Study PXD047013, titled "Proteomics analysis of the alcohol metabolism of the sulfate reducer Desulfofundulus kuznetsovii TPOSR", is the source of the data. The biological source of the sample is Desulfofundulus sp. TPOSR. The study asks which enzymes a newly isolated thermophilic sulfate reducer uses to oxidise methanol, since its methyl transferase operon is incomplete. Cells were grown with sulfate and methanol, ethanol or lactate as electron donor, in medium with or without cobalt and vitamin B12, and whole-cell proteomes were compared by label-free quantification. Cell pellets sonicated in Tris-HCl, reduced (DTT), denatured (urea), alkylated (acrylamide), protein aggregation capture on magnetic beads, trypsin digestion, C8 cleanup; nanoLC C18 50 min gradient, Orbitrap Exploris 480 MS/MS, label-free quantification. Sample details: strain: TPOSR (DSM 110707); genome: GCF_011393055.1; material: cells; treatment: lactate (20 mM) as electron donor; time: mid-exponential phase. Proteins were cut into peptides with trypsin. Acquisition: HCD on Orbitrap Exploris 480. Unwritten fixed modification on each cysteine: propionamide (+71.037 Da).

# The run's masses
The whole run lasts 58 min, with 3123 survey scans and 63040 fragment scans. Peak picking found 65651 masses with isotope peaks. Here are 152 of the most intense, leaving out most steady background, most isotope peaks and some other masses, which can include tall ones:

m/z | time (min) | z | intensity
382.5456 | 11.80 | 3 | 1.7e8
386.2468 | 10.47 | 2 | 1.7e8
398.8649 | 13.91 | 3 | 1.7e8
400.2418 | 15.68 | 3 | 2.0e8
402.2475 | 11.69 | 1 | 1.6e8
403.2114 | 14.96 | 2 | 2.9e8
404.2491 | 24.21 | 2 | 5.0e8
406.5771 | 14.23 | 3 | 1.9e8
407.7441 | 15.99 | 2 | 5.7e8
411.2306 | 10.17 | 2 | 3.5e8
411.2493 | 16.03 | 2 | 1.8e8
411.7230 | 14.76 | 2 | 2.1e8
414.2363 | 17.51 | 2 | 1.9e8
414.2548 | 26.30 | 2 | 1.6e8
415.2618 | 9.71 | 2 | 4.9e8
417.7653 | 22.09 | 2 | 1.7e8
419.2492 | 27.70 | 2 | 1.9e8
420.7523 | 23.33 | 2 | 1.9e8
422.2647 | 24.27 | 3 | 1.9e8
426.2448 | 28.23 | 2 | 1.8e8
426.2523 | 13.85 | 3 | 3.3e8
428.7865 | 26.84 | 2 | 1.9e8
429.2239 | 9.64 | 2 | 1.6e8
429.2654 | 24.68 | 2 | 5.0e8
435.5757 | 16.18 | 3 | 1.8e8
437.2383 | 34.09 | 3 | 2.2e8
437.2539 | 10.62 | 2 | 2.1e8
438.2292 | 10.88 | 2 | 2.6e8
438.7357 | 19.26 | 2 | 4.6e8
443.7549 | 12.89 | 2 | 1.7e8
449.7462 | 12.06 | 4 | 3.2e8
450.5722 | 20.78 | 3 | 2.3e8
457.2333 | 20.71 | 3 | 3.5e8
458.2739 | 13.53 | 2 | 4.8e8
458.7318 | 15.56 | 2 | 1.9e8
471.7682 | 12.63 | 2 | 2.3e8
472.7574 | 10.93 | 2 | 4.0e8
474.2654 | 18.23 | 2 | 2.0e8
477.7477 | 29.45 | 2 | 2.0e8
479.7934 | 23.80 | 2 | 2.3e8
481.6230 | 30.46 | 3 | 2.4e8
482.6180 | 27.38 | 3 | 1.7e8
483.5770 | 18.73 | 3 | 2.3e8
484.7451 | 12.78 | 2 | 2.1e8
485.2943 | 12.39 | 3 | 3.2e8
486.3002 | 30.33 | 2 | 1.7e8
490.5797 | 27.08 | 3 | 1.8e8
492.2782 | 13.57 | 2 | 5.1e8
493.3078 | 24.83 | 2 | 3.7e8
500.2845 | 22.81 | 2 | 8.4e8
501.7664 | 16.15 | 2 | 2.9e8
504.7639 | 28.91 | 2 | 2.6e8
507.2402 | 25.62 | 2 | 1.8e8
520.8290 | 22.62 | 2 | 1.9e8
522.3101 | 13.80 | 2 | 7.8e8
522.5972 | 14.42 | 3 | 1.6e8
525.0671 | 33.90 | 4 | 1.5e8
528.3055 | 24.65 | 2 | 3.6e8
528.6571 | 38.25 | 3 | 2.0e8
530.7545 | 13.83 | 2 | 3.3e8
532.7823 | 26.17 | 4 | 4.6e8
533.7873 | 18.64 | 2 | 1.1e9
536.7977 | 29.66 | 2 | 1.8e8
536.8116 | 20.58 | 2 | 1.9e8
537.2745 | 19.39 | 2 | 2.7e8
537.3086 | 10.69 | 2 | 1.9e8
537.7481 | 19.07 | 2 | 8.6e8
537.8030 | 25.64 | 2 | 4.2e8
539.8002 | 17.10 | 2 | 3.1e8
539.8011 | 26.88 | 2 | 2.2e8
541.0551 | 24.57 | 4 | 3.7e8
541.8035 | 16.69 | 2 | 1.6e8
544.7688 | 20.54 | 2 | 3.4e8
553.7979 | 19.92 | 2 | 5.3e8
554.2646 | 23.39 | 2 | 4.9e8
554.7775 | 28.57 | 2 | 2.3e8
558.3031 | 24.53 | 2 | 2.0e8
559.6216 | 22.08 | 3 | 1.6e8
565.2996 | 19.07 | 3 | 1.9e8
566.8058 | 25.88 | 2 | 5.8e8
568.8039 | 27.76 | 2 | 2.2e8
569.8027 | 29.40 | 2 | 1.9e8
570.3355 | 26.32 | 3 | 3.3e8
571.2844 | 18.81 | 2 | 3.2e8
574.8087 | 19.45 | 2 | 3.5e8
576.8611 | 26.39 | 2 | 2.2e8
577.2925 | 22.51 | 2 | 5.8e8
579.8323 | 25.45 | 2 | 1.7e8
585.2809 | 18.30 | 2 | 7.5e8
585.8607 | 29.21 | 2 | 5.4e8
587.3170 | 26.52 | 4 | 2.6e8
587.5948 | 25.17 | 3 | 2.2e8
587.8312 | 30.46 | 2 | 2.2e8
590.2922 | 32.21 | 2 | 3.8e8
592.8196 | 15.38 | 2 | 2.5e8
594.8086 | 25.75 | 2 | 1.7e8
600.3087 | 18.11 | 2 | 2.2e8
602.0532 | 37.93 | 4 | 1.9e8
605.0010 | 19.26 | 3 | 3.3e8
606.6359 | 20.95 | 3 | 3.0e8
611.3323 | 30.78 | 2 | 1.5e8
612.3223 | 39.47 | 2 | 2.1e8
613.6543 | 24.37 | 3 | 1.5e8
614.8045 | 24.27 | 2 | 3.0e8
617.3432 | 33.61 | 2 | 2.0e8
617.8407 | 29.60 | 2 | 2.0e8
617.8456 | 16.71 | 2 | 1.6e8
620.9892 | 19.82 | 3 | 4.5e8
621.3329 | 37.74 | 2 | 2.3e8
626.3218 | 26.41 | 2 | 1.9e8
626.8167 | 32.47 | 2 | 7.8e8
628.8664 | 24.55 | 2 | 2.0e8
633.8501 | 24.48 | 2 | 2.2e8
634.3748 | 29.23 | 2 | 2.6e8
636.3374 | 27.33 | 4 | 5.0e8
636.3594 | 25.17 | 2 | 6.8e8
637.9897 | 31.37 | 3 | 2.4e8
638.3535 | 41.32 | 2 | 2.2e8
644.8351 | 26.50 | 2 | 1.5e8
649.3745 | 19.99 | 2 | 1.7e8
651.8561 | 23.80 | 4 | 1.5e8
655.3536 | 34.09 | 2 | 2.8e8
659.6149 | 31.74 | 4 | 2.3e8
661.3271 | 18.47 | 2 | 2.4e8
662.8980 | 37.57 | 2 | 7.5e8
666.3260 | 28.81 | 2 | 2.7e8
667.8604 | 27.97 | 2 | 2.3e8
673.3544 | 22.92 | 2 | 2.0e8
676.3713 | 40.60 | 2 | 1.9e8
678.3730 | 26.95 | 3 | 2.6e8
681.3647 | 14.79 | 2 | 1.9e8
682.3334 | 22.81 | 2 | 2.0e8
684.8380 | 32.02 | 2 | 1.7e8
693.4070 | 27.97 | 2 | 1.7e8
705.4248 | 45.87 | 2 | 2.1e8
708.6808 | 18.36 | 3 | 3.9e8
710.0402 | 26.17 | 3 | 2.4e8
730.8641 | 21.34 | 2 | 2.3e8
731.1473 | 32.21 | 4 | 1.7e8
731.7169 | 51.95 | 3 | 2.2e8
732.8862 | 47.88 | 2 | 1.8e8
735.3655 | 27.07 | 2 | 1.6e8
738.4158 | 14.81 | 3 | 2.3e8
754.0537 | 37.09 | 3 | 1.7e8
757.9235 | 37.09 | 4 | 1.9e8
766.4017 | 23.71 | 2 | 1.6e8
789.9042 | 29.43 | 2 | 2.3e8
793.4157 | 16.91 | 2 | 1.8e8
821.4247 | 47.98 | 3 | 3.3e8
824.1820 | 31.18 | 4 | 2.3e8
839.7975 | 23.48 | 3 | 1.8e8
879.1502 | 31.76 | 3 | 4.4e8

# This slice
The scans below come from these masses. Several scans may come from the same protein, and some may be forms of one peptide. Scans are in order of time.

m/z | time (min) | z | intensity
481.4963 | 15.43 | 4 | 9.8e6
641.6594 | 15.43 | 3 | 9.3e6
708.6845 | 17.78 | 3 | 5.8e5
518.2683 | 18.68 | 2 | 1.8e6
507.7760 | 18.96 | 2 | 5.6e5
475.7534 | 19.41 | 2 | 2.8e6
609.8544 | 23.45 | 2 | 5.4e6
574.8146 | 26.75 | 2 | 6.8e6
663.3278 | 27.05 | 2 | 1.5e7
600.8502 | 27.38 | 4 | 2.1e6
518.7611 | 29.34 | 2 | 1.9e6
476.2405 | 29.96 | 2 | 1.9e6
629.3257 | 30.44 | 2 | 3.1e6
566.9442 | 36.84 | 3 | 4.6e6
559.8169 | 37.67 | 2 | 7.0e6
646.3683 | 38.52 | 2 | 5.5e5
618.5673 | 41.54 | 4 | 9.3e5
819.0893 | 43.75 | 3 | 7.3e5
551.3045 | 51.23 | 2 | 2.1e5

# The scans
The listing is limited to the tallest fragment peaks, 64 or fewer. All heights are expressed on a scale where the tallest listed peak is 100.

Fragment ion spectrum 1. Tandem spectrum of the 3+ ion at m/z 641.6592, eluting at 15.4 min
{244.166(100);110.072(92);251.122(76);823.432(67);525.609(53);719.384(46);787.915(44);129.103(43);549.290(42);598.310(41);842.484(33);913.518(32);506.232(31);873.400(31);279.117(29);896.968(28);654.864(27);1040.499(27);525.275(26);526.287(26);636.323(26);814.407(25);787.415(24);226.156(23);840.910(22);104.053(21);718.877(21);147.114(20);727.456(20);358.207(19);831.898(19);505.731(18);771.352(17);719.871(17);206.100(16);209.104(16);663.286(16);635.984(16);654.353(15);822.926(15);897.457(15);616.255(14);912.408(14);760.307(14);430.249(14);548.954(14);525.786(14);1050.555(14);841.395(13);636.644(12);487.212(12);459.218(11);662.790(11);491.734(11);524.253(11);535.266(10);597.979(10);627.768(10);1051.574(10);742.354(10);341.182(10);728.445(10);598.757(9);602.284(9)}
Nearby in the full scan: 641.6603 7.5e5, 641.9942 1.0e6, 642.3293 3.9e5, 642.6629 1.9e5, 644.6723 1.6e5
Fragment annotation:
| m/z | ion |
|---|---|
| 147.114 | y1 +K |
| 244.166 | y2 +P |
| 358.207 | y3 +N |
| 727.456 | y7 |
| 842.484 | y8 +D |
| 913.518 | y9 +A |
| 1050.555 | y10 +H |
| 525.786 | y10(2+) |
| 654.353 | y13(2+) +SGI |
| 718.877 | y14(2+) +E |
| 787.415 | y15(2+) +H |
| 525.275 | y15(3+) |
| 822.926 | y16(2+) +A |
| 548.954 | y16(3+) |
| 597.979 | y17(3+) +F |
| 279.117 | b2 +MF |
| 487.212 | b4 +AH |
| 616.255 | b5 +E |
| 760.307 | b7 +SG |
| 873.400 | b8 +I |
| 505.731 | b9(2+) +H |
| 598.757 | b11(2+) +AD |
| 662.790 | b13(2+) +GA |
| 129.103 | y1-18 |
| 226.156 | y2-18 |
| 341.182 | y3-17 |
| 814.407 | y16-17(2+) |
| 831.898 | b16-17(2+) |
| 251.122 | a2 |
| 459.218 | a4 |
| 635.984 | precursor-17(3+) |
| 209.104 | internal-AH |
| 104.053 | Imm-M |
| 110.072 | Imm-H |
| 636.323 | precursor-17(3+) 13C |
| 663.286 | b13(2+) 13C |
| 787.915 | y15(2+) 13C |
Assignment: MFAHESGIHADGALKNPK
Match confidence: 99%
Other candidates: none
Source protein: Homocitrate synthase NifV (SAMN02745219_02409, A0A1M6IT90, Desulfofundulus thermosubterraneus)

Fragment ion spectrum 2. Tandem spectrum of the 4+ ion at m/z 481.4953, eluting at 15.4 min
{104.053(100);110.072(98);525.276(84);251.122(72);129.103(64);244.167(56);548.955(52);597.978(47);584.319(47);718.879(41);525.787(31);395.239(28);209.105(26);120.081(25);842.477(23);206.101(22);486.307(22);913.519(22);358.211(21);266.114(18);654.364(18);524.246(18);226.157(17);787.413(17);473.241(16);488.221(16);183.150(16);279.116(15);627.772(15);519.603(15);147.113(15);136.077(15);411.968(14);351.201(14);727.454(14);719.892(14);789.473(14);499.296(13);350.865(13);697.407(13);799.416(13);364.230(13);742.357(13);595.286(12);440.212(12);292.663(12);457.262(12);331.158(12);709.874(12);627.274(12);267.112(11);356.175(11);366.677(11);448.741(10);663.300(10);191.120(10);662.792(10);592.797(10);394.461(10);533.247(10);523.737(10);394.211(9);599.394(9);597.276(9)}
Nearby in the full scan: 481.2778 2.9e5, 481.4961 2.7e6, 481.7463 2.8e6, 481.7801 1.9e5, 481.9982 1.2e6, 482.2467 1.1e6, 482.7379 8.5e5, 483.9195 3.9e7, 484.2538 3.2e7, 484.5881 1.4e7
The same neutral mass as scan 1, at another charge and at about the same time. Recurring here: scan 1's y9, y10(2+), y13(2+), y14(2+), y15(2+), y15(3+), y16(3+) and y17(3+).
Fragment annotation:
| m/z | ion |
|---|---|
| 147.113 | y1 +K |
| 244.167 | y2 +P |
| 358.211 | y3 +N |
| 486.307 | y4 +K |
| 599.394 | y5 +L |
| 727.454 | y7 +GA |
| 364.230 | y7(2+) |
| 842.477 | y8 +D |
| 913.519 | y9 +A |
| 457.262 | y9(2+) |
| 525.787 | y10(2+) +H |
| 350.865 | y10(3+) |
| 654.364 | y13(2+) +SGI |
| 718.879 | y14(2+) +E |
| 787.413 | y15(2+) +H |
| 525.276 | y15(3+) |
| 394.211 | y15(4+) |
| 548.955 | y16(3+) +A |
| 411.968 | y16(4+) |
| 597.978 | y17(3+) +F |
| 279.116 | b2 +MF |
| 627.274 | b12(2+) |
| 662.792 | b13(2+) +A |
| 129.103 | y1-18 |
| 226.157 | y2-18 |
| 448.741 | y9-17(2+) |
| 709.874 | y14-18(2+) |
| 251.122 | a2 |
| 209.105 | internal-AH |
| 267.112 | internal-HE |
| 356.175 | internal-FAH |
| 104.053 | Imm-M |
| 110.072 | Imm-H |
| 120.081 | Imm-F |
| 351.201 | y10(3+) 13C |
| 394.461 | y15(4+) 13C |
| 627.772 | b12(2+) 13C |
Assignment: MFAHESGIHADGALKNPK
Match confidence: 99%
Other candidates: none
Source protein: Homocitrate synthase NifV (SAMN02745219_02409, A0A1M6IT90, Desulfofundulus thermosubterraneus)

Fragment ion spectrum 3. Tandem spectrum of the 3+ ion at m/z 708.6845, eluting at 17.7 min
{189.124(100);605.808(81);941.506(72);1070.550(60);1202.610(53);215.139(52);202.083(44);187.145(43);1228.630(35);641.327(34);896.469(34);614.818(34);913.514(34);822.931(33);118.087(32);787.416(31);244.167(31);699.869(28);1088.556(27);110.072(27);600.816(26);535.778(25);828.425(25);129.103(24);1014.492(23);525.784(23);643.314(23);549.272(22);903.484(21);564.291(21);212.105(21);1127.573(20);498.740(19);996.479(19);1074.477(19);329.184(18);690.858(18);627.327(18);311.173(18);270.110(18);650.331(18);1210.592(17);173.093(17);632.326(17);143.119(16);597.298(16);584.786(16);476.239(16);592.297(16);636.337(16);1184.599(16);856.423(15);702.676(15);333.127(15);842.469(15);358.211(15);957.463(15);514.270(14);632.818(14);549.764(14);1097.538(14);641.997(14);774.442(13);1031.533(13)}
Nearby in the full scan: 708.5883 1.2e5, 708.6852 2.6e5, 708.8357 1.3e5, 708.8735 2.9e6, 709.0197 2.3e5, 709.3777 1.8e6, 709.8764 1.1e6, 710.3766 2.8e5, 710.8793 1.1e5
Compared with scan 1, this peptide measures about 201.08 Da heavier. Recurring here: scan 1's y2, y3, y8, y9, y10(2+), y15(2+) and y16(2+). Moved by the same mass: that scan's b8 to 1074.477 (b10 here).
Fragment annotation:
| m/z | ion |
|---|---|
| 244.167 | y2 +PK |
| 358.211 | y3 +N |
| 842.469 | y8 |
| 913.514 | y9 +A |
| 525.784 | y10(2+) +H |
| 787.416 | y15(2+) |
| 822.931 | y16(2+) +A |
| 896.469 | y17(2+) +F |
| 202.083 | b2 +SN |
| 333.127 | b3 +M |
| 1074.477 | b10 |
| 129.103 | y1-18 |
| 702.676 | precursor-18(3+) |
| 110.072 | Imm-H |
Assignment: SNMFAHESGIHADGALKNPK
Match confidence: 90%
Other candidates: none
Source protein: Homocitrate synthase NifV (SAMN02745219_02409, A0A1M6IT90, Desulfofundulus thermosubterraneus)

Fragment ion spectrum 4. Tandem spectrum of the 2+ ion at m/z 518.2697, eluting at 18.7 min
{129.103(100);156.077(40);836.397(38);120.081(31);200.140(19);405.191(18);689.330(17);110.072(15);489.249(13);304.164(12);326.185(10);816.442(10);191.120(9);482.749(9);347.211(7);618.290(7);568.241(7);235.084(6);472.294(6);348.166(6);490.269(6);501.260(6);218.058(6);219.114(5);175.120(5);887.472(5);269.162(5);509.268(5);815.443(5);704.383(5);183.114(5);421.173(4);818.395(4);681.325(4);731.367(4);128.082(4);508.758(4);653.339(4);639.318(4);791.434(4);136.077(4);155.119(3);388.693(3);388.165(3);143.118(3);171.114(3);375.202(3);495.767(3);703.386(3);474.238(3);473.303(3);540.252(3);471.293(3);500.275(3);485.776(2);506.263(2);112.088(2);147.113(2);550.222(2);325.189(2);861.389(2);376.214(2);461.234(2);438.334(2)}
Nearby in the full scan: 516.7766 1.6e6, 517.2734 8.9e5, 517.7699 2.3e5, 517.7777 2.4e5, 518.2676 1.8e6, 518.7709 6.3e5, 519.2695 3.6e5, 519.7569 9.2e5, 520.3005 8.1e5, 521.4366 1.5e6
Fragment annotation:
| m/z | ion |
|---|---|
| 156.077 | y1 +H |
| 269.162 | y2 +I |
| 326.185 | y3 +G |
| 489.249 | y4 +Y |
| 618.290 | y5 +E |
| 689.330 | y6 +A |
| 836.397 | y7 +F |
| 482.749 | y8(2+) +K |
| 200.140 | b2 +AK |
| 347.211 | b3 +F |
| 818.395 | y7-18 |
| 474.238 | y8-17(2+) |
| 183.114 | b2-17 |
| 509.268 | precursor-18(2+) |
| 143.118 | internal-GI-28 |
| 171.114 | internal-GI |
| 191.120 | internal-FA-28 |
| 219.114 | internal-FA |
| 421.173 | internal-AEYG |
| 110.072 | Imm-H |
| 120.081 | Imm-F |
| 136.077 | Imm-Y |
Assignment: AKFAEYGIH
Match confidence: 99%
Other candidates: none
Source protein: Homocitrate synthase NifV (SAMN02745219_02409, A0A1M6IT90, Desulfofundulus thermosubterraneus)

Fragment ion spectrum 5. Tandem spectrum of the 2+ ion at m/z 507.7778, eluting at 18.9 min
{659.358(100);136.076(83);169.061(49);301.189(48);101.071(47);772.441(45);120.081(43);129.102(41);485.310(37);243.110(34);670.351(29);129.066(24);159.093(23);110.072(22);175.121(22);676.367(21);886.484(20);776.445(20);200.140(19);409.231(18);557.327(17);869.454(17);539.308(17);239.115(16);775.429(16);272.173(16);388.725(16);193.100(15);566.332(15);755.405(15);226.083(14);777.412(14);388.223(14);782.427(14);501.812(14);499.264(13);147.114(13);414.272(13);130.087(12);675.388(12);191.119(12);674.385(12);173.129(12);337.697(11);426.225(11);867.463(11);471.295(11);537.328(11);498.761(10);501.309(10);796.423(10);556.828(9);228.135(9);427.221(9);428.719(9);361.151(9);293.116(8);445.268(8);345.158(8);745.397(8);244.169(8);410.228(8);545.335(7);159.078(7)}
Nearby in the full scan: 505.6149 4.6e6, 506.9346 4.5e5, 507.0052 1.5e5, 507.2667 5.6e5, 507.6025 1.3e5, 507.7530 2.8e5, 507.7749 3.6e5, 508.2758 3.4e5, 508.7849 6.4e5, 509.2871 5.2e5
Fragment annotation:
| m/z | ion |
|---|---|
| 147.114 | y1 +K |
| 244.169 | y2 +P |
| 301.189 | y3 +G |
| 414.272 | y4 +I |
| 485.310 | y5 +A |
| 659.358 | y6 +C |
| 772.441 | y7 +L |
| 886.484 | y8 +N |
| 129.066 | b2 +GA |
| 243.110 | b3 +N |
| 129.102 | y1-18 |
| 130.087 | y1-17 |
| 869.454 | y8-17 |
| 226.083 | b3-17 |
| 101.071 | a2 |
| 499.264 | precursor-17(2+) |
Assignment: GANLCAIGPK
Match confidence: 99%
Other candidates: none
Source protein: uroporphyrinogen-III C-methyltransferase (SAMN02745219_03068, A0A1M6L736, Desulfofundulus thermosubterraneus)

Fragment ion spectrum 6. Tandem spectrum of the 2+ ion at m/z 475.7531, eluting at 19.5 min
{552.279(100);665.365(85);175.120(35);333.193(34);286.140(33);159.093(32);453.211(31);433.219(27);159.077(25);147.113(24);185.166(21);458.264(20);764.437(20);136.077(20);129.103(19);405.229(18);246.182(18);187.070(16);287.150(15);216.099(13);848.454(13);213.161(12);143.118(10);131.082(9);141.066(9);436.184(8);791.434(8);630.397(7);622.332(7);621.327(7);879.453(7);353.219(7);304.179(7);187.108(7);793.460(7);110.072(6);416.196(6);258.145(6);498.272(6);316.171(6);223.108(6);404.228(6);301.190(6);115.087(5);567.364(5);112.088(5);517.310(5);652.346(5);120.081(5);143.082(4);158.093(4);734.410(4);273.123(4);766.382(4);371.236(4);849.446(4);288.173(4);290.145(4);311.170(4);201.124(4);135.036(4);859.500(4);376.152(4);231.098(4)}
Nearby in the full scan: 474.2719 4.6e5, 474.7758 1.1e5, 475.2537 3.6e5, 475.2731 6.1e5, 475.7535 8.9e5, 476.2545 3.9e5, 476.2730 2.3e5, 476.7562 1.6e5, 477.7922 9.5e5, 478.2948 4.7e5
Fragment annotation:
| m/z | ion |
|---|---|
| 175.120 | y1 +R |
| 290.145 | y2 +D |
| 453.211 | y3 +Y |
| 552.279 | y4 +V |
| 665.365 | y5 +I |
| 764.437 | y6 +V |
| 879.453 | y7 +D |
| 187.070 | b2 +AD |
| 286.140 | b3 +V |
| 158.093 | y1-17 |
| 273.123 | y2-17 |
| 436.184 | y3-17 |
| 159.077 | a2 |
| 258.145 | a3 |
| 185.166 | internal-VI-28 |
| 213.161 | internal-VI |
| 112.088 | Imm-R-17 |
| 136.077 | Imm-Y |
Assignment: ADVIVYDR
Match confidence: 99%
Other candidates: none
Source protein: uroporphyrinogen-III C-methyltransferase (SAMN02745219_03068, A0A1M6L736, Desulfofundulus thermosubterraneus)

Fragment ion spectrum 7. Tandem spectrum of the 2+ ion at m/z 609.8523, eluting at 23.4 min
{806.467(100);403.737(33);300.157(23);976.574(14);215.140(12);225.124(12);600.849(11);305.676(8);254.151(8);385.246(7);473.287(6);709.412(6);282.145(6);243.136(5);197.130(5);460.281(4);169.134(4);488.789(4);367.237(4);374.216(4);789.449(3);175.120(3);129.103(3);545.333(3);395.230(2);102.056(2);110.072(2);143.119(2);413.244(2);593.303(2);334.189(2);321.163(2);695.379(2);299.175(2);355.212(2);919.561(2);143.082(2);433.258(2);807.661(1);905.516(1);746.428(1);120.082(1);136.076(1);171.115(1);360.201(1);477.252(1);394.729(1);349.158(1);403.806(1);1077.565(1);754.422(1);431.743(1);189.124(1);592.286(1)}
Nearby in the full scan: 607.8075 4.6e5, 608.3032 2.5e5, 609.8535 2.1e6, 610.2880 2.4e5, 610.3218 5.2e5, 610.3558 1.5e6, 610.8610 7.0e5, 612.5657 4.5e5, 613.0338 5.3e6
Fragment annotation:
| m/z | ion |
|---|---|
| 175.120 | y1 +R |
| 374.216 | y3 +QA |
| 473.287 | y4 +V |
| 305.676 | y5(2+) +H |
| 709.412 | y6 +V |
| 355.212 | y6(2+) |
| 806.467 | y7 +P |
| 403.737 | y7(2+) |
| 919.561 | y8 +L |
| 460.281 | y8(2+) |
| 976.574 | y9 +G |
| 488.789 | y9(2+) |
| 545.333 | y10(2+) +L |
| 243.136 | b2 +EL |
| 300.157 | b3 +G |
| 413.244 | b4 +L |
| 746.428 | b7 +PVH |
| 789.449 | y7-17 |
| 225.124 | b2-18 |
| 282.145 | b3-18 |
| 395.230 | b4-18 |
| 102.056 | a1 |
| 215.140 | a2 |
| 385.246 | a4 |
| 600.849 | precursor-18(2+) |
| 143.119 | internal-LG-28 |
| 169.134 | internal-PV-28 |
| 171.115 | internal-LG |
| 197.130 | internal-PV |
| 299.175 | internal-VQA |
| 334.189 | internal-PVH |
| 367.237 | internal-GLPV |
| 433.258 | internal-PVHV |
| 110.072 | Imm-H |
Assignment: ELGLPVHVQAR
Match confidence: 99%
Other candidates: none
Source protein: uroporphyrinogen-III C-methyltransferase (SAMN02745219_03068, A0A1M6L736, Desulfofundulus thermosubterraneus)

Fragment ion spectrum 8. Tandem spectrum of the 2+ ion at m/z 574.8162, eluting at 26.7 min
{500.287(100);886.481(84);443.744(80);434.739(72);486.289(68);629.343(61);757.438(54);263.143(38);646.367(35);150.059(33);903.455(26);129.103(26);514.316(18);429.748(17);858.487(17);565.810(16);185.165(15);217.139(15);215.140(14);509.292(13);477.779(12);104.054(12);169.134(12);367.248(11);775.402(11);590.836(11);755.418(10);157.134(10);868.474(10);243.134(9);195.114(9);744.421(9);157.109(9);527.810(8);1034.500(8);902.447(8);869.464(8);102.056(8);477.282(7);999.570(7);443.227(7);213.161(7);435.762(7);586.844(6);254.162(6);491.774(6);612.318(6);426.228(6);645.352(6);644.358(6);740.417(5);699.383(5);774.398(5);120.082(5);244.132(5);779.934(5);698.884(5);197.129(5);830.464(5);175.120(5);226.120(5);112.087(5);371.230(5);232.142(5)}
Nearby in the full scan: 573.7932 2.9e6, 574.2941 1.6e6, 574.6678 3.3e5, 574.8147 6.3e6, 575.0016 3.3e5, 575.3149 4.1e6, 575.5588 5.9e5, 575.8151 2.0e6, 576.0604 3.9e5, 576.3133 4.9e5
Fragment annotation:
| m/z | ion |
|---|---|
| 150.059 | y1 +M |
| 263.143 | y2 +L |
| 254.162 | b2 +RP |
| 367.248 | b3 +L |
| 514.316 | b4 +F |
| 629.343 | b5 +D |
| 757.438 | b6 +K |
| 886.481 | b7 +E |
| 443.744 | b7(2+) |
| 999.570 | b8 +L |
| 500.287 | b8(2+) |
| 612.318 | b5-17 |
| 740.417 | b6-17 |
| 868.474 | b7-18 |
| 434.739 | b7-18(2+) |
| 491.774 | b8-17(2+) |
| 858.487 | a7 |
| 565.810 | precursor-18(2+) |
| 215.140 | internal-EL-28 |
| 243.134 | internal-EL |
| 244.132 | internal-DK |
| 371.230 | internal-KEL |
| 102.056 | Imm-E |
| 104.054 | Imm-M |
| 112.087 | Imm-R-17 |
| 120.082 | Imm-F |
Assignment: RPLFDKELM
Match confidence: 99%
Other candidates: none
Source protein: Homocitrate synthase NifV (SAMN02745219_02409, A0A1M6IT90, Desulfofundulus thermosubterraneus)

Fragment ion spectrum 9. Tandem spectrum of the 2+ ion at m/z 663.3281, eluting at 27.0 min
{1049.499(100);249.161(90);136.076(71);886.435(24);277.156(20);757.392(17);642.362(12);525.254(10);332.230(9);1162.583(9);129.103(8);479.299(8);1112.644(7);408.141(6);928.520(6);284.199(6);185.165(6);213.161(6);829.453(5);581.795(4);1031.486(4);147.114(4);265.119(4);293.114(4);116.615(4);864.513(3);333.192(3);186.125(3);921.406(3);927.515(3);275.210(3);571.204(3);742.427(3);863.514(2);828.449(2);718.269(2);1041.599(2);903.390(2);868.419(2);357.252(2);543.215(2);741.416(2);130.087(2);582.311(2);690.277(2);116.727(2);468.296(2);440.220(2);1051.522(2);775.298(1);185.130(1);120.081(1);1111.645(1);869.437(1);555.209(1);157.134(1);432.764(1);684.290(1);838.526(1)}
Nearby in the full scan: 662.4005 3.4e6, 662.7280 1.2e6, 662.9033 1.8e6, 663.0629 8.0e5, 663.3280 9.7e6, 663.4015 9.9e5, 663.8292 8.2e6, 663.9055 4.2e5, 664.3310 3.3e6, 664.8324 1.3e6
Fragment annotation:
| m/z | ion |
|---|---|
| 147.114 | y1 +K |
| 275.210 | y2 +K |
| 332.230 | y3 +G |
| 479.299 | y4 +F |
| 642.362 | y5 +Y |
| 757.392 | y6 +D |
| 886.435 | y7 +E |
| 1049.499 | y8 +Y |
| 525.254 | y8(2+) |
| 1162.583 | y9 +I |
| 581.795 | y9(2+) |
| 277.156 | b2 +YI |
| 440.220 | b3 +Y |
| 684.290 | b5 +ED |
| 129.103 | y1-18 |
| 130.087 | y1-17 |
| 868.419 | y7-18 |
| 1031.486 | y8-18 |
| 249.161 | a2 |
| 186.125 | internal-GK |
| 265.119 | internal-YE-28 |
| 293.114 | internal-YE |
| 333.192 | internal-FGK |
| 408.141 | internal-YED |
| 555.209 | internal-EDYF |
| 571.204 | internal-YEDY |
| 120.081 | Imm-F |
| 136.076 | Imm-Y |
Assignment: YIYEDYFGKK
Match confidence: 99%
Other candidates: none
Source protein: Homocitrate synthase NifV (SAMN02745219_02409, A0A1M6IT90, Desulfofundulus thermosubterraneus)

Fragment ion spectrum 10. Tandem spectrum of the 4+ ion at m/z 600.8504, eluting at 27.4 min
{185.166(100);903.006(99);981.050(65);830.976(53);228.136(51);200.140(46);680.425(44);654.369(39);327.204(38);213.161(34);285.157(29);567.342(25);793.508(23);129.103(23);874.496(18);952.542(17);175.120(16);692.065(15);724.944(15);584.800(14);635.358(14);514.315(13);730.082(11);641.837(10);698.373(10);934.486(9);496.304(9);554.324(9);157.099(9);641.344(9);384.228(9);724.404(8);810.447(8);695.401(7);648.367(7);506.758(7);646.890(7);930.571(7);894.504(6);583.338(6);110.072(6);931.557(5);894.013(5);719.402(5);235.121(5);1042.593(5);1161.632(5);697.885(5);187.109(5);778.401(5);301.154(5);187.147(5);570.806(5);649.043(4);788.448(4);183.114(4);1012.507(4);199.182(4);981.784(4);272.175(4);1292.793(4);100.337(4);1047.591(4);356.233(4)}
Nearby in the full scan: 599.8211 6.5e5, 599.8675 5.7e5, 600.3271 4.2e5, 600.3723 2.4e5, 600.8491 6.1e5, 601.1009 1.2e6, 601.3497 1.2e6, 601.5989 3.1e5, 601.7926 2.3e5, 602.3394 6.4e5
Fragment annotation:
| m/z | ion |
|---|---|
| 175.120 | y1 +R |
| 496.304 | y4 +ALH |
| 567.342 | y5 +A |
| 680.425 | y6 +I |
| 793.508 | y7 +I |
| 930.571 | y8 +H |
| 514.315 | y9(2+) +P |
| 646.890 | y12(2+) +PPA |
| 724.944 | y13(2+) +R |
| 830.976 | y15(2+) +PD |
| 554.324 | y15(3+) |
| 874.496 | y16(2+) +S |
| 583.338 | y16(3+) |
| 903.006 | y17(2+) +G |
| 952.542 | y18(2+) +V |
| 635.358 | y18(3+) |
| 981.050 | y19(2+) +G |
| 654.369 | y19(3+) |
| 692.065 | y20(3+) +L |
| 730.082 | y21(3+) +N |
| 213.161 | b2 +VI |
| 327.204 | b3 +N |
| 894.013 | y17-18(2+) |
| 894.504 | y17-17(2+) |
| 185.166 | a2 |
| 129.103 | internal-GV-28 |
| 157.099 | internal-GV |
| 200.140 | internal-IN-28 |
| 228.136 | internal-IN |
| 235.121 | internal-PH |
| 285.157 | internal-NLG |
| 301.154 | internal-GVGS |
| 384.228 | internal-NLGV |
| 110.072 | Imm-H |
Assignment: VINLGVGSPDRPPAPHIIAALHR
Match confidence: 99%
Other candidates: none
Source protein: Aminotransferase (SAMN02745219_00355, A0A1M6B9D4, Desulfofundulus thermosubterraneus)

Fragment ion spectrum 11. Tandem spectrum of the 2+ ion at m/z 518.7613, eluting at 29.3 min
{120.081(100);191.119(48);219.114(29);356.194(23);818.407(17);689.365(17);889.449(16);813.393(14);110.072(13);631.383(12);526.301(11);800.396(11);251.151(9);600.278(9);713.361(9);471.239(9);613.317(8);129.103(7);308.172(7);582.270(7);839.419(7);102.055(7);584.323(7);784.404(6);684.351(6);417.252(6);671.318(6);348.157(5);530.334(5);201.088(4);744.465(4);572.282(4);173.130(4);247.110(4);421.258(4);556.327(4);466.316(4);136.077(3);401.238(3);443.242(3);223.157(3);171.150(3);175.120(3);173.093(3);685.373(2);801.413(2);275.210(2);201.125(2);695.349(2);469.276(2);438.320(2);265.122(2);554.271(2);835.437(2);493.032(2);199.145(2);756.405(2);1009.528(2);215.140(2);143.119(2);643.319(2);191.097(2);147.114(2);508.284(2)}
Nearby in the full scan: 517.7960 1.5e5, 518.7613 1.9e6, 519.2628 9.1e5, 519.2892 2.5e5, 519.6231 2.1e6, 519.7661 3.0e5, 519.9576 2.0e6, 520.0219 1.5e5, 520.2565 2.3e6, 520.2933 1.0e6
Fragment annotation:
| m/z | ion |
|---|---|
| 356.194 | y3 +HLS |
| 469.276 | y4 +I |
| 526.301 | y5 +G |
| 689.365 | y6 +Y |
| 818.407 | y7 +E |
| 889.449 | y8 +A |
| 219.114 | b2 +FA |
| 348.157 | b3 +E |
| 201.125 | y2-18 |
| 800.396 | y7-18 |
| 191.119 | a2 |
| 173.093 | internal-AE-28 |
| 201.088 | internal-AE |
| 223.157 | internal-IH-28 |
| 251.151 | internal-IH |
| 308.172 | internal-GIH |
| 421.258 | internal-GIHL |
| 471.239 | internal-YGIH |
| 102.055 | Imm-E |
| 110.072 | Imm-H |
| 120.081 | Imm-F |
| 136.077 | Imm-Y |
Assignment: FAEYGIHLS
Match confidence: 99%
Other candidates: none
Source protein: Homocitrate synthase NifV (SAMN02745219_02409, A0A1M6IT90, Desulfofundulus thermosubterraneus)

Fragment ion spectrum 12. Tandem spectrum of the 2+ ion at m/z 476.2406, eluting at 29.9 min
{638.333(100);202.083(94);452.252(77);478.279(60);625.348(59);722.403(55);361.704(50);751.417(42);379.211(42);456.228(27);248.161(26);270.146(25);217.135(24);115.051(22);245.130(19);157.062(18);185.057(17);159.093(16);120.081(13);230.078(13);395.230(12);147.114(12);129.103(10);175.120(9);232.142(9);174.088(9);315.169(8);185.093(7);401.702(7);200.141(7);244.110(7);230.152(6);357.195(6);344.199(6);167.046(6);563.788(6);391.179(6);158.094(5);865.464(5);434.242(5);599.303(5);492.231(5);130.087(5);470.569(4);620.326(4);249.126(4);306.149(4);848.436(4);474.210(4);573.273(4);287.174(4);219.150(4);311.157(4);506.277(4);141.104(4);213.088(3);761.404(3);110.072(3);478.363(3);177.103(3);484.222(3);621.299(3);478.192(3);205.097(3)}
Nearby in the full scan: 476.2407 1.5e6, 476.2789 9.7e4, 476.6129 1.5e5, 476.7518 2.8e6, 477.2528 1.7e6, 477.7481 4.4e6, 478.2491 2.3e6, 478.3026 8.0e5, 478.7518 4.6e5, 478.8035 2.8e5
Fragment annotation:
| m/z | ion |
|---|---|
| 175.120 | y1 +R |
| 232.142 | y2 +G |
| 379.211 | y3 +F |
| 478.279 | y4 +V |
| 625.348 | y5 +F |
| 722.403 | y6 +P |
| 361.704 | y6(2+) |
| 115.051 | b2 +GG |
| 230.078 | b3 +D |
| 573.273 | b6 +PFV |
| 158.094 | y1-17 |
| 202.083 | a3 |
| 177.103 | internal-FG-28 |
| 185.093 | internal-DP-28 |
| 205.097 | internal-FG |
| 213.088 | internal-DP |
| 217.135 | internal-PF-28 |
| 245.130 | internal-PF |
| 344.199 | internal-PFV |
| 120.081 | Imm-F |
Assignment: GGDPFVFGR
Match confidence: 99%
Other candidates: none
Source protein: uroporphyrinogen-III C-methyltransferase (SAMN02745219_03068, A0A1M6L736, Desulfofundulus thermosubterraneus)

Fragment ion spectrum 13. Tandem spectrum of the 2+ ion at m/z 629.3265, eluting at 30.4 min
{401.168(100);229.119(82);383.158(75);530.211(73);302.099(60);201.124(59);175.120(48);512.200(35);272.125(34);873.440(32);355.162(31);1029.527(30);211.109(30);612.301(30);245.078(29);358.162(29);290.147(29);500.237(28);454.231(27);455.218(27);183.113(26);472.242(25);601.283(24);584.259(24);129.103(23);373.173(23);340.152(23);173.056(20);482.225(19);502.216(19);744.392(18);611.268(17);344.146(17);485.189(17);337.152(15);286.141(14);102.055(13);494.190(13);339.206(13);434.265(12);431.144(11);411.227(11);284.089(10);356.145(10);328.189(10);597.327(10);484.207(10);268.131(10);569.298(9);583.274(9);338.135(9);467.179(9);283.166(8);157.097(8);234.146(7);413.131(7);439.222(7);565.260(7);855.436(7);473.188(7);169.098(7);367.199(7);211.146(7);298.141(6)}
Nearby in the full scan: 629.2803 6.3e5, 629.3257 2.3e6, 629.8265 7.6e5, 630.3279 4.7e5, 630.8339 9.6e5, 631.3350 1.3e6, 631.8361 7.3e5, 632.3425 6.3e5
Fragment annotation:
| m/z | ion |
|---|---|
| 234.146 | y2 +SK |
| 434.265 | y4 +SL |
| 597.327 | y5 +Y |
| 744.392 | y6 +F |
| 873.440 | y7 +E |
| 1029.527 | y9 +GV |
| 229.119 | b2 +EV |
| 286.141 | b3 +G |
| 129.103 | y1-18 |
| 855.436 | y7-18 |
| 211.109 | b2-18 |
| 268.131 | b3-18 |
| 367.199 | b4-18 |
| 102.055 | a1 |
| 201.124 | a2 |
Assignment: EVGVEFYSLSK
Match confidence: 99%
Other candidates: none
Source protein: Aminotransferase (SAMN02745219_00355, A0A1M6B9D4, Desulfofundulus thermosubterraneus)

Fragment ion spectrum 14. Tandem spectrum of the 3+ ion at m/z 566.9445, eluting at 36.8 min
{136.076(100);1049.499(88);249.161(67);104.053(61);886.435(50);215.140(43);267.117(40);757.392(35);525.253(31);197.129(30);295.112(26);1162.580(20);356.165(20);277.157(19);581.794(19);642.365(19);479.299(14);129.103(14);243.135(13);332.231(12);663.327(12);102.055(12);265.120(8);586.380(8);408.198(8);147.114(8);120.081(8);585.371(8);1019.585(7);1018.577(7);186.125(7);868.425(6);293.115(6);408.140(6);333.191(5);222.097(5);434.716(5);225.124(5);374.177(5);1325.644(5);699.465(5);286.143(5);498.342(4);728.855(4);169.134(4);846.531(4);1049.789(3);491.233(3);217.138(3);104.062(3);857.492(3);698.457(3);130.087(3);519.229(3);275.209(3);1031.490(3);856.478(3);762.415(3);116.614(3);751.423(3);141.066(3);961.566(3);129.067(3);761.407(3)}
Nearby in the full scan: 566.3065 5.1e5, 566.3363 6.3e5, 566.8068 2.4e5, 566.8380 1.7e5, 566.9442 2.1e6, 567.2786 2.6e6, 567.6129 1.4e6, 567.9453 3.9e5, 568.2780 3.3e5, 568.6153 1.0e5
Compared with scan 9, the neutral mass is about 373.17 Da heavier. Shared peaks include that scan's y4, y5, y6, y7, y8, y8(2+), y9 and y9(2+).
Fragment annotation:
| m/z | ion |
|---|---|
| 147.114 | y1 +K |
| 275.209 | y2 +K |
| 332.231 | y3 +G |
| 479.299 | y4 +F |
| 642.365 | y5 +Y |
| 757.392 | y6 +D |
| 886.435 | y7 +E |
| 1049.499 | y8 +Y |
| 525.253 | y8(2+) |
| 1162.580 | y9 +I |
| 581.794 | y9(2+) |
| 1325.644 | y10 +Y |
| 663.327 | y10(2+) |
| 728.855 | y11(2+) +M |
| 243.135 | b2 +EL |
| 374.177 | b3 +M |
| 129.103 | y1-18 |
| 130.087 | y1-17 |
| 868.425 | y7-18 |
| 434.716 | y7-18(2+) |
| 1031.490 | y8-18 |
| 225.124 | b2-18 |
| 356.165 | b3-18 |
| 519.229 | b4-18 |
| 102.055 | a1 |
| 215.140 | a2 |
| 186.125 | internal-GK |
| 249.161 | internal-YI-28 |
| 265.120 | internal-YE-28 |
| 267.117 | internal-MY-28 |
| 277.157 | internal-YI |
| 293.115 | internal-YE |
| 295.112 | internal-MY |
| 333.191 | internal-FGK |
| 408.140 | internal-YED |
| 408.198 | internal-LMY |
| 104.053 | Imm-M |
| 120.081 | Imm-F |
| 136.076 | Imm-Y |
Assignment: ELMYIYEDYFGKK
Match confidence: 99%
Other candidates: none
Source protein: Homocitrate synthase NifV (SAMN02745219_02409, A0A1M6IT90, Desulfofundulus thermosubterraneus)

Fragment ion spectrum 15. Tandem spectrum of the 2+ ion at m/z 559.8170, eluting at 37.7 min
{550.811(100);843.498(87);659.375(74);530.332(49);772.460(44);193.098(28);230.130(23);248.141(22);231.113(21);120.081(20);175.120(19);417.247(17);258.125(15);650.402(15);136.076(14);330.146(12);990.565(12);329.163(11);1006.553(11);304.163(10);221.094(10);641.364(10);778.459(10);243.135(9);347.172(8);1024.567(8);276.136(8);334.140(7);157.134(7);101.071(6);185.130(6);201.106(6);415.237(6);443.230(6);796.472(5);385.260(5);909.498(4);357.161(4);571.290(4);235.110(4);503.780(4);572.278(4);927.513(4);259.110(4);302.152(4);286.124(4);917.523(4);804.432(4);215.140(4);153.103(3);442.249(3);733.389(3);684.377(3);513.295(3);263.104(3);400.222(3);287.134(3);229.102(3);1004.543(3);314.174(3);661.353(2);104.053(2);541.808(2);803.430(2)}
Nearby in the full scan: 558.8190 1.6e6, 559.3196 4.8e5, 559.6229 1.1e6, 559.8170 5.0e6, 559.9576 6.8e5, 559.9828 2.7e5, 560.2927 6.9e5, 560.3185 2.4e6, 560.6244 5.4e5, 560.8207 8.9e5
Fragment annotation:
| m/z | ion |
|---|---|
| 175.120 | y1 +R |
| 304.163 | y2 +E |
| 417.247 | y3 +L |
| 530.332 | y4 +L |
| 659.375 | y5 +E |
| 772.460 | y6 +L |
| 843.498 | y7 +A |
| 990.565 | y8 +F |
| 276.136 | b2 +QF |
| 347.172 | b3 +A |
| 287.134 | y2-17 |
| 400.222 | y3-17 |
| 641.364 | y5-18 |
| 258.125 | b2-18 |
| 259.110 | b2-17 |
| 329.163 | b3-18 |
| 330.146 | b3-17 |
| 442.249 | b4-18 |
| 443.230 | b4-17 |
| 571.290 | b5-18 |
| 572.278 | b5-17 |
| 684.377 | b6-18 |
| 101.071 | a1 |
| 248.141 | a2 |
| 550.811 | precursor-18(2+) |
| 157.134 | internal-AL-28 |
| 185.130 | internal-AL |
| 215.140 | internal-LE-28 |
| 243.135 | internal-LE |
| 314.174 | internal-ALE |
| 120.081 | Imm-F |
Assignment: QFALELLER
Match confidence: 99%
Other candidates: none
Source protein: Aminotransferase (SAMN02745219_00355, A0A1M6B9D4, Desulfofundulus thermosubterraneus)

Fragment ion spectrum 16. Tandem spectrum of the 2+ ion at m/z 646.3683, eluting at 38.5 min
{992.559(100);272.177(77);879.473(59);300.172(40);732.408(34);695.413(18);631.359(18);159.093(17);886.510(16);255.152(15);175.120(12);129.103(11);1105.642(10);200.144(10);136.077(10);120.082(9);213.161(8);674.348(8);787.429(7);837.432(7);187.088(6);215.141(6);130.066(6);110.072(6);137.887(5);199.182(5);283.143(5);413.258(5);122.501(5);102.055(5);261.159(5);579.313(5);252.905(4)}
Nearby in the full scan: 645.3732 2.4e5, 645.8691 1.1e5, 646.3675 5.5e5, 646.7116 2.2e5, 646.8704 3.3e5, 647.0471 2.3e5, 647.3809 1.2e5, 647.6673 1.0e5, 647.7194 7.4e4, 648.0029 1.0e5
Fragment annotation:
| m/z | ion |
|---|---|
| 175.120 | y1 +R |
| 631.359 | y6 |
| 732.408 | y7 +T |
| 879.473 | y8 +F |
| 992.559 | y9 +I |
| 1105.642 | y10 +I |
| 300.172 | b2 +WI |
| 413.258 | b3 +I |
| 272.177 | a2 |
| 261.159 | internal-IF |
| 120.082 | Imm-F |
| 159.093 | Imm-W |
Assignment: WIIFTSVNGVR
Match confidence: 99%
Other candidates: none
Source protein: uroporphyrinogen-III C-methyltransferase (SAMN02745219_03068, A0A1M6L736, Desulfofundulus thermosubterraneus)

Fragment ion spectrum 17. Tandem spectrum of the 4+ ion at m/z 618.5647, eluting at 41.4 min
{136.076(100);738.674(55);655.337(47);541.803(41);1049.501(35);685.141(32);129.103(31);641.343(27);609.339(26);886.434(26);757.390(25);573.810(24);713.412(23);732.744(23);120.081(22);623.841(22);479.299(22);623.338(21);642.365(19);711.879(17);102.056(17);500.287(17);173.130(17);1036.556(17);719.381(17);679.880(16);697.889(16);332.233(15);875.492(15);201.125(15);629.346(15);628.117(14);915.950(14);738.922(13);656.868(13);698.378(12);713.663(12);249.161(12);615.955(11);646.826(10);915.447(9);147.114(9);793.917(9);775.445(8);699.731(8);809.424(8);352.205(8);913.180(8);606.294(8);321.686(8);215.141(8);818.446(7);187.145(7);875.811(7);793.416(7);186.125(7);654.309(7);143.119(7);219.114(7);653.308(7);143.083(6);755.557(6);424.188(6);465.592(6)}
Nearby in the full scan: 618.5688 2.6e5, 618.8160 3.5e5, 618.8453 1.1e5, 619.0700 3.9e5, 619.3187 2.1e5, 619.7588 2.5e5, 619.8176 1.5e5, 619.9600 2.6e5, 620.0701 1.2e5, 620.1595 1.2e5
Against scan 14, the neutral mass is about 772.42 Da heavier. The peaks in common include that scan's y1, y3, y4, y5, y6, y7 and y8.
Fragment annotation:
| m/z | ion |
|---|---|
| 147.114 | y1 +K |
| 332.233 | y3 +GK |
| 479.299 | y4 +F |
| 642.365 | y5 +Y |
| 321.686 | y5(2+) |
| 757.390 | y6 +D |
| 886.434 | y7 +E |
| 1049.501 | y8 +Y |
| 653.308 | y15(3+) |
| 629.346 | b5 |
| 500.287 | b8(2+) +KEL |
| 573.810 | b9(2+) +M(ox) |
| 655.337 | b10(2+) +Y |
| 711.879 | b11(2+) +I |
| 793.416 | b12(2+) +Y |
| 915.447 | b14(2+) +ED |
| 129.103 | y1-18 |
| 646.826 | b10-17(2+) |
| 102.056 | Imm-E |
| 120.081 | Imm-F |
| 136.076 | Imm-Y |
| 793.917 | b12(2+) 13C |
| 915.950 | b14(2+) 13C |
Assignment: RPLFDKELM(ox)YIYEDYFGKK
Match confidence: 99%
Other candidates: none
Source protein: Homocitrate synthase NifV (SAMN02745219_02409, A0A1M6IT90, Desulfofundulus thermosubterraneus)

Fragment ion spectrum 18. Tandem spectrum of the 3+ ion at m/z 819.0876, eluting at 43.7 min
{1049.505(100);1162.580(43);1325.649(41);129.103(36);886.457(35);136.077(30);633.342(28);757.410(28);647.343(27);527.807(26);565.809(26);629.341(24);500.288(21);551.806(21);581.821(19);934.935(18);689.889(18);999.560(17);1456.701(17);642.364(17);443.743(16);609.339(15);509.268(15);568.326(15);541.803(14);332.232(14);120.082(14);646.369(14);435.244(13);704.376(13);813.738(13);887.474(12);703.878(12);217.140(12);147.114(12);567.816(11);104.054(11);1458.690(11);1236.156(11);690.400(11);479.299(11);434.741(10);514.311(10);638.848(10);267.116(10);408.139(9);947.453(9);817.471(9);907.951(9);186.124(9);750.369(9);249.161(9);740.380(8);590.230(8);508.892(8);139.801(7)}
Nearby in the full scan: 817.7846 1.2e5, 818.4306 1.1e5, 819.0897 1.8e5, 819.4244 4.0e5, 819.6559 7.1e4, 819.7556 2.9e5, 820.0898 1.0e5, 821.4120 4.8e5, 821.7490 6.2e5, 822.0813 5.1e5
Compared with scan 17, the neutral mass is about 15.99 Da lighter. Recurring here: scan 17's b5, b8(2+), y1, y3, y4, y5 and y8. Shifted by that mass, divided by the ion's charge: scan 17's b9(2+) to 565.809, b10(2+) to 647.343, b11(2+) to 703.878.
Fragment annotation:
| m/z | ion |
|---|---|
| 147.114 | y1 +K |
| 332.232 | y3 +GK |
| 479.299 | y4 +F |
| 642.364 | y5 +Y |
| 1049.505 | y8 +YED |
| 1162.580 | y9 +I |
| 1325.649 | y10 +Y |
| 1456.701 | y11 +M |
| 514.311 | b4 |
| 629.341 | b5 +D |
| 443.743 | b7(2+) +KE |
| 999.560 | b8 +L |
| 500.288 | b8(2+) |
| 565.809 | b9(2+) +M |
| 647.343 | b10(2+) +Y |
| 703.878 | b11(2+) +I |
| 129.103 | y1-18 |
| 434.741 | b7-18(2+) |
| 186.124 | internal-GK |
| 408.139 | internal-YED |
| 104.054 | Imm-M |
| 120.082 | Imm-F |
| 136.077 | Imm-Y |
| 704.376 | b11(2+) 13C |
Assignment: RPLFDKELMYIYEDYFGKK
Match confidence: 99%
Other candidates: none
Source protein: Homocitrate synthase NifV (SAMN02745219_02409, A0A1M6IT90, Desulfofundulus thermosubterraneus)

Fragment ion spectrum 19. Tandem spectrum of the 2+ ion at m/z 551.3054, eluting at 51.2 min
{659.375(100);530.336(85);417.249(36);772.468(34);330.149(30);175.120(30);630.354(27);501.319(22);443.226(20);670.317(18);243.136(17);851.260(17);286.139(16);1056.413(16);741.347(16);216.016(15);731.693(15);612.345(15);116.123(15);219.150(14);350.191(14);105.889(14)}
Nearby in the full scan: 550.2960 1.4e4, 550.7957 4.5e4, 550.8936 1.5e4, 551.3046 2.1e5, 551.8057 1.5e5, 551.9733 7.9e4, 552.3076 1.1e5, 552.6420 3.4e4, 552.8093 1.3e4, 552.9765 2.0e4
Relative to scan 15, the neutral mass is about 17.02 Da lighter. Shared peaks include scan 15's y1, y3, y4, y5 and y6. Moved by the same mass: scan 15's b3 to 330.149.
Fragment annotation:
| m/z | ion |
|---|---|
| 175.120 | y1 +R |
| 417.249 | y3 +LE |
| 530.336 | y4 +L |
| 659.375 | y5 +E |
| 772.468 | y6 +L |
| 330.149 | b3 +(pyro)-QFA |
| 443.226 | b4 +L |
| 243.136 | internal-LE |
Assignment: (pyro)-QFALELLER
Match confidence: 99%
Other candidates: none
Source protein: Aminotransferase (SAMN02745219_00355, A0A1M6B9D4, Desulfofundulus thermosubterraneus)

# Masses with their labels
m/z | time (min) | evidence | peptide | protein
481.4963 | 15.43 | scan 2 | MFAHESGIHADGALKNPK | Homocitrate synthase NifV (A0A1M6IT90)
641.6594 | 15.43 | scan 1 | MFAHESGIHADGALKNPK | Homocitrate synthase NifV (A0A1M6IT90)
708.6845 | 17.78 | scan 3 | SNMFAHESGIHADGALKNPK | Homocitrate synthase NifV (A0A1M6IT90)
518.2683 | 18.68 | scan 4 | AKFAEYGIH | Homocitrate synthase NifV (A0A1M6IT90)
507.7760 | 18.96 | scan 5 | GANLCAIGPK | uroporphyrinogen-III C-methyltransferase (A0A1M6L736)
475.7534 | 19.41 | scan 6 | ADVIVYDR | uroporphyrinogen-III C-methyltransferase (A0A1M6L736)
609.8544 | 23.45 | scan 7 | ELGLPVHVQAR | uroporphyrinogen-III C-methyltransferase (A0A1M6L736)
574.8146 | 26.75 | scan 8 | RPLFDKELM | Homocitrate synthase NifV (A0A1M6IT90)
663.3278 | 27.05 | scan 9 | YIYEDYFGKK | Homocitrate synthase NifV (A0A1M6IT90)
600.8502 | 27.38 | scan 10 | VINLGVGSPDRPPAPHIIAALHR | Aminotransferase (A0A1M6B9D4)
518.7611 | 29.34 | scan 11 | FAEYGIHLS | Homocitrate synthase NifV (A0A1M6IT90)
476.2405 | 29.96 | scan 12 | GGDPFVFGR | uroporphyrinogen-III C-methyltransferase (A0A1M6L736)
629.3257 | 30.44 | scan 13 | EVGVEFYSLSK | Aminotransferase (A0A1M6B9D4)
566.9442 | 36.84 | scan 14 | ELMYIYEDYFGKK | Homocitrate synthase NifV (A0A1M6IT90)
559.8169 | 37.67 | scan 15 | QFALELLER | Aminotransferase (A0A1M6B9D4)
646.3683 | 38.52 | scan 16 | WIIFTSVNGVR | uroporphyrinogen-III C-methyltransferase (A0A1M6L736)
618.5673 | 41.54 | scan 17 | RPLFDKELM(ox)YIYEDYFGKK | Homocitrate synthase NifV (A0A1M6IT90)
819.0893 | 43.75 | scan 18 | RPLFDKELMYIYEDYFGKK | Homocitrate synthase NifV (A0A1M6IT90)
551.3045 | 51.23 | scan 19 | (pyro)-QFALELLER | Aminotransferase (A0A1M6B9D4)

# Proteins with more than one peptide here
- Scans 1, 2, 3, 4, 8, 9, 11, 14, 17 and 18: 8 peptides of Homocitrate synthase NifV (SAMN02745219_02409, A0A1M6IT90, Desulfofundulus thermosubterraneus). These scans cover residues 292-311, 340-350 and 370-388 of its 388 residues.
- Scans 5, 6, 7, 12 and 16: 5 peptides of uroporphyrinogen-III C-methyltransferase (SAMN02745219_03068, A0A1M6L736, Desulfofundulus thermosubterraneus). These scans cover residues 30-37, 89-97, 309-319, 337-346 and 479-489 of its 514 residues.
- Scans 10, 13, 15 and 19: 3 peptides of Aminotransferase (SAMN02745219_00355, A0A1M6B9D4, Desulfofundulus thermosubterraneus). These scans cover residues 32-54, 227-237 and 336-344 of its 388 residues.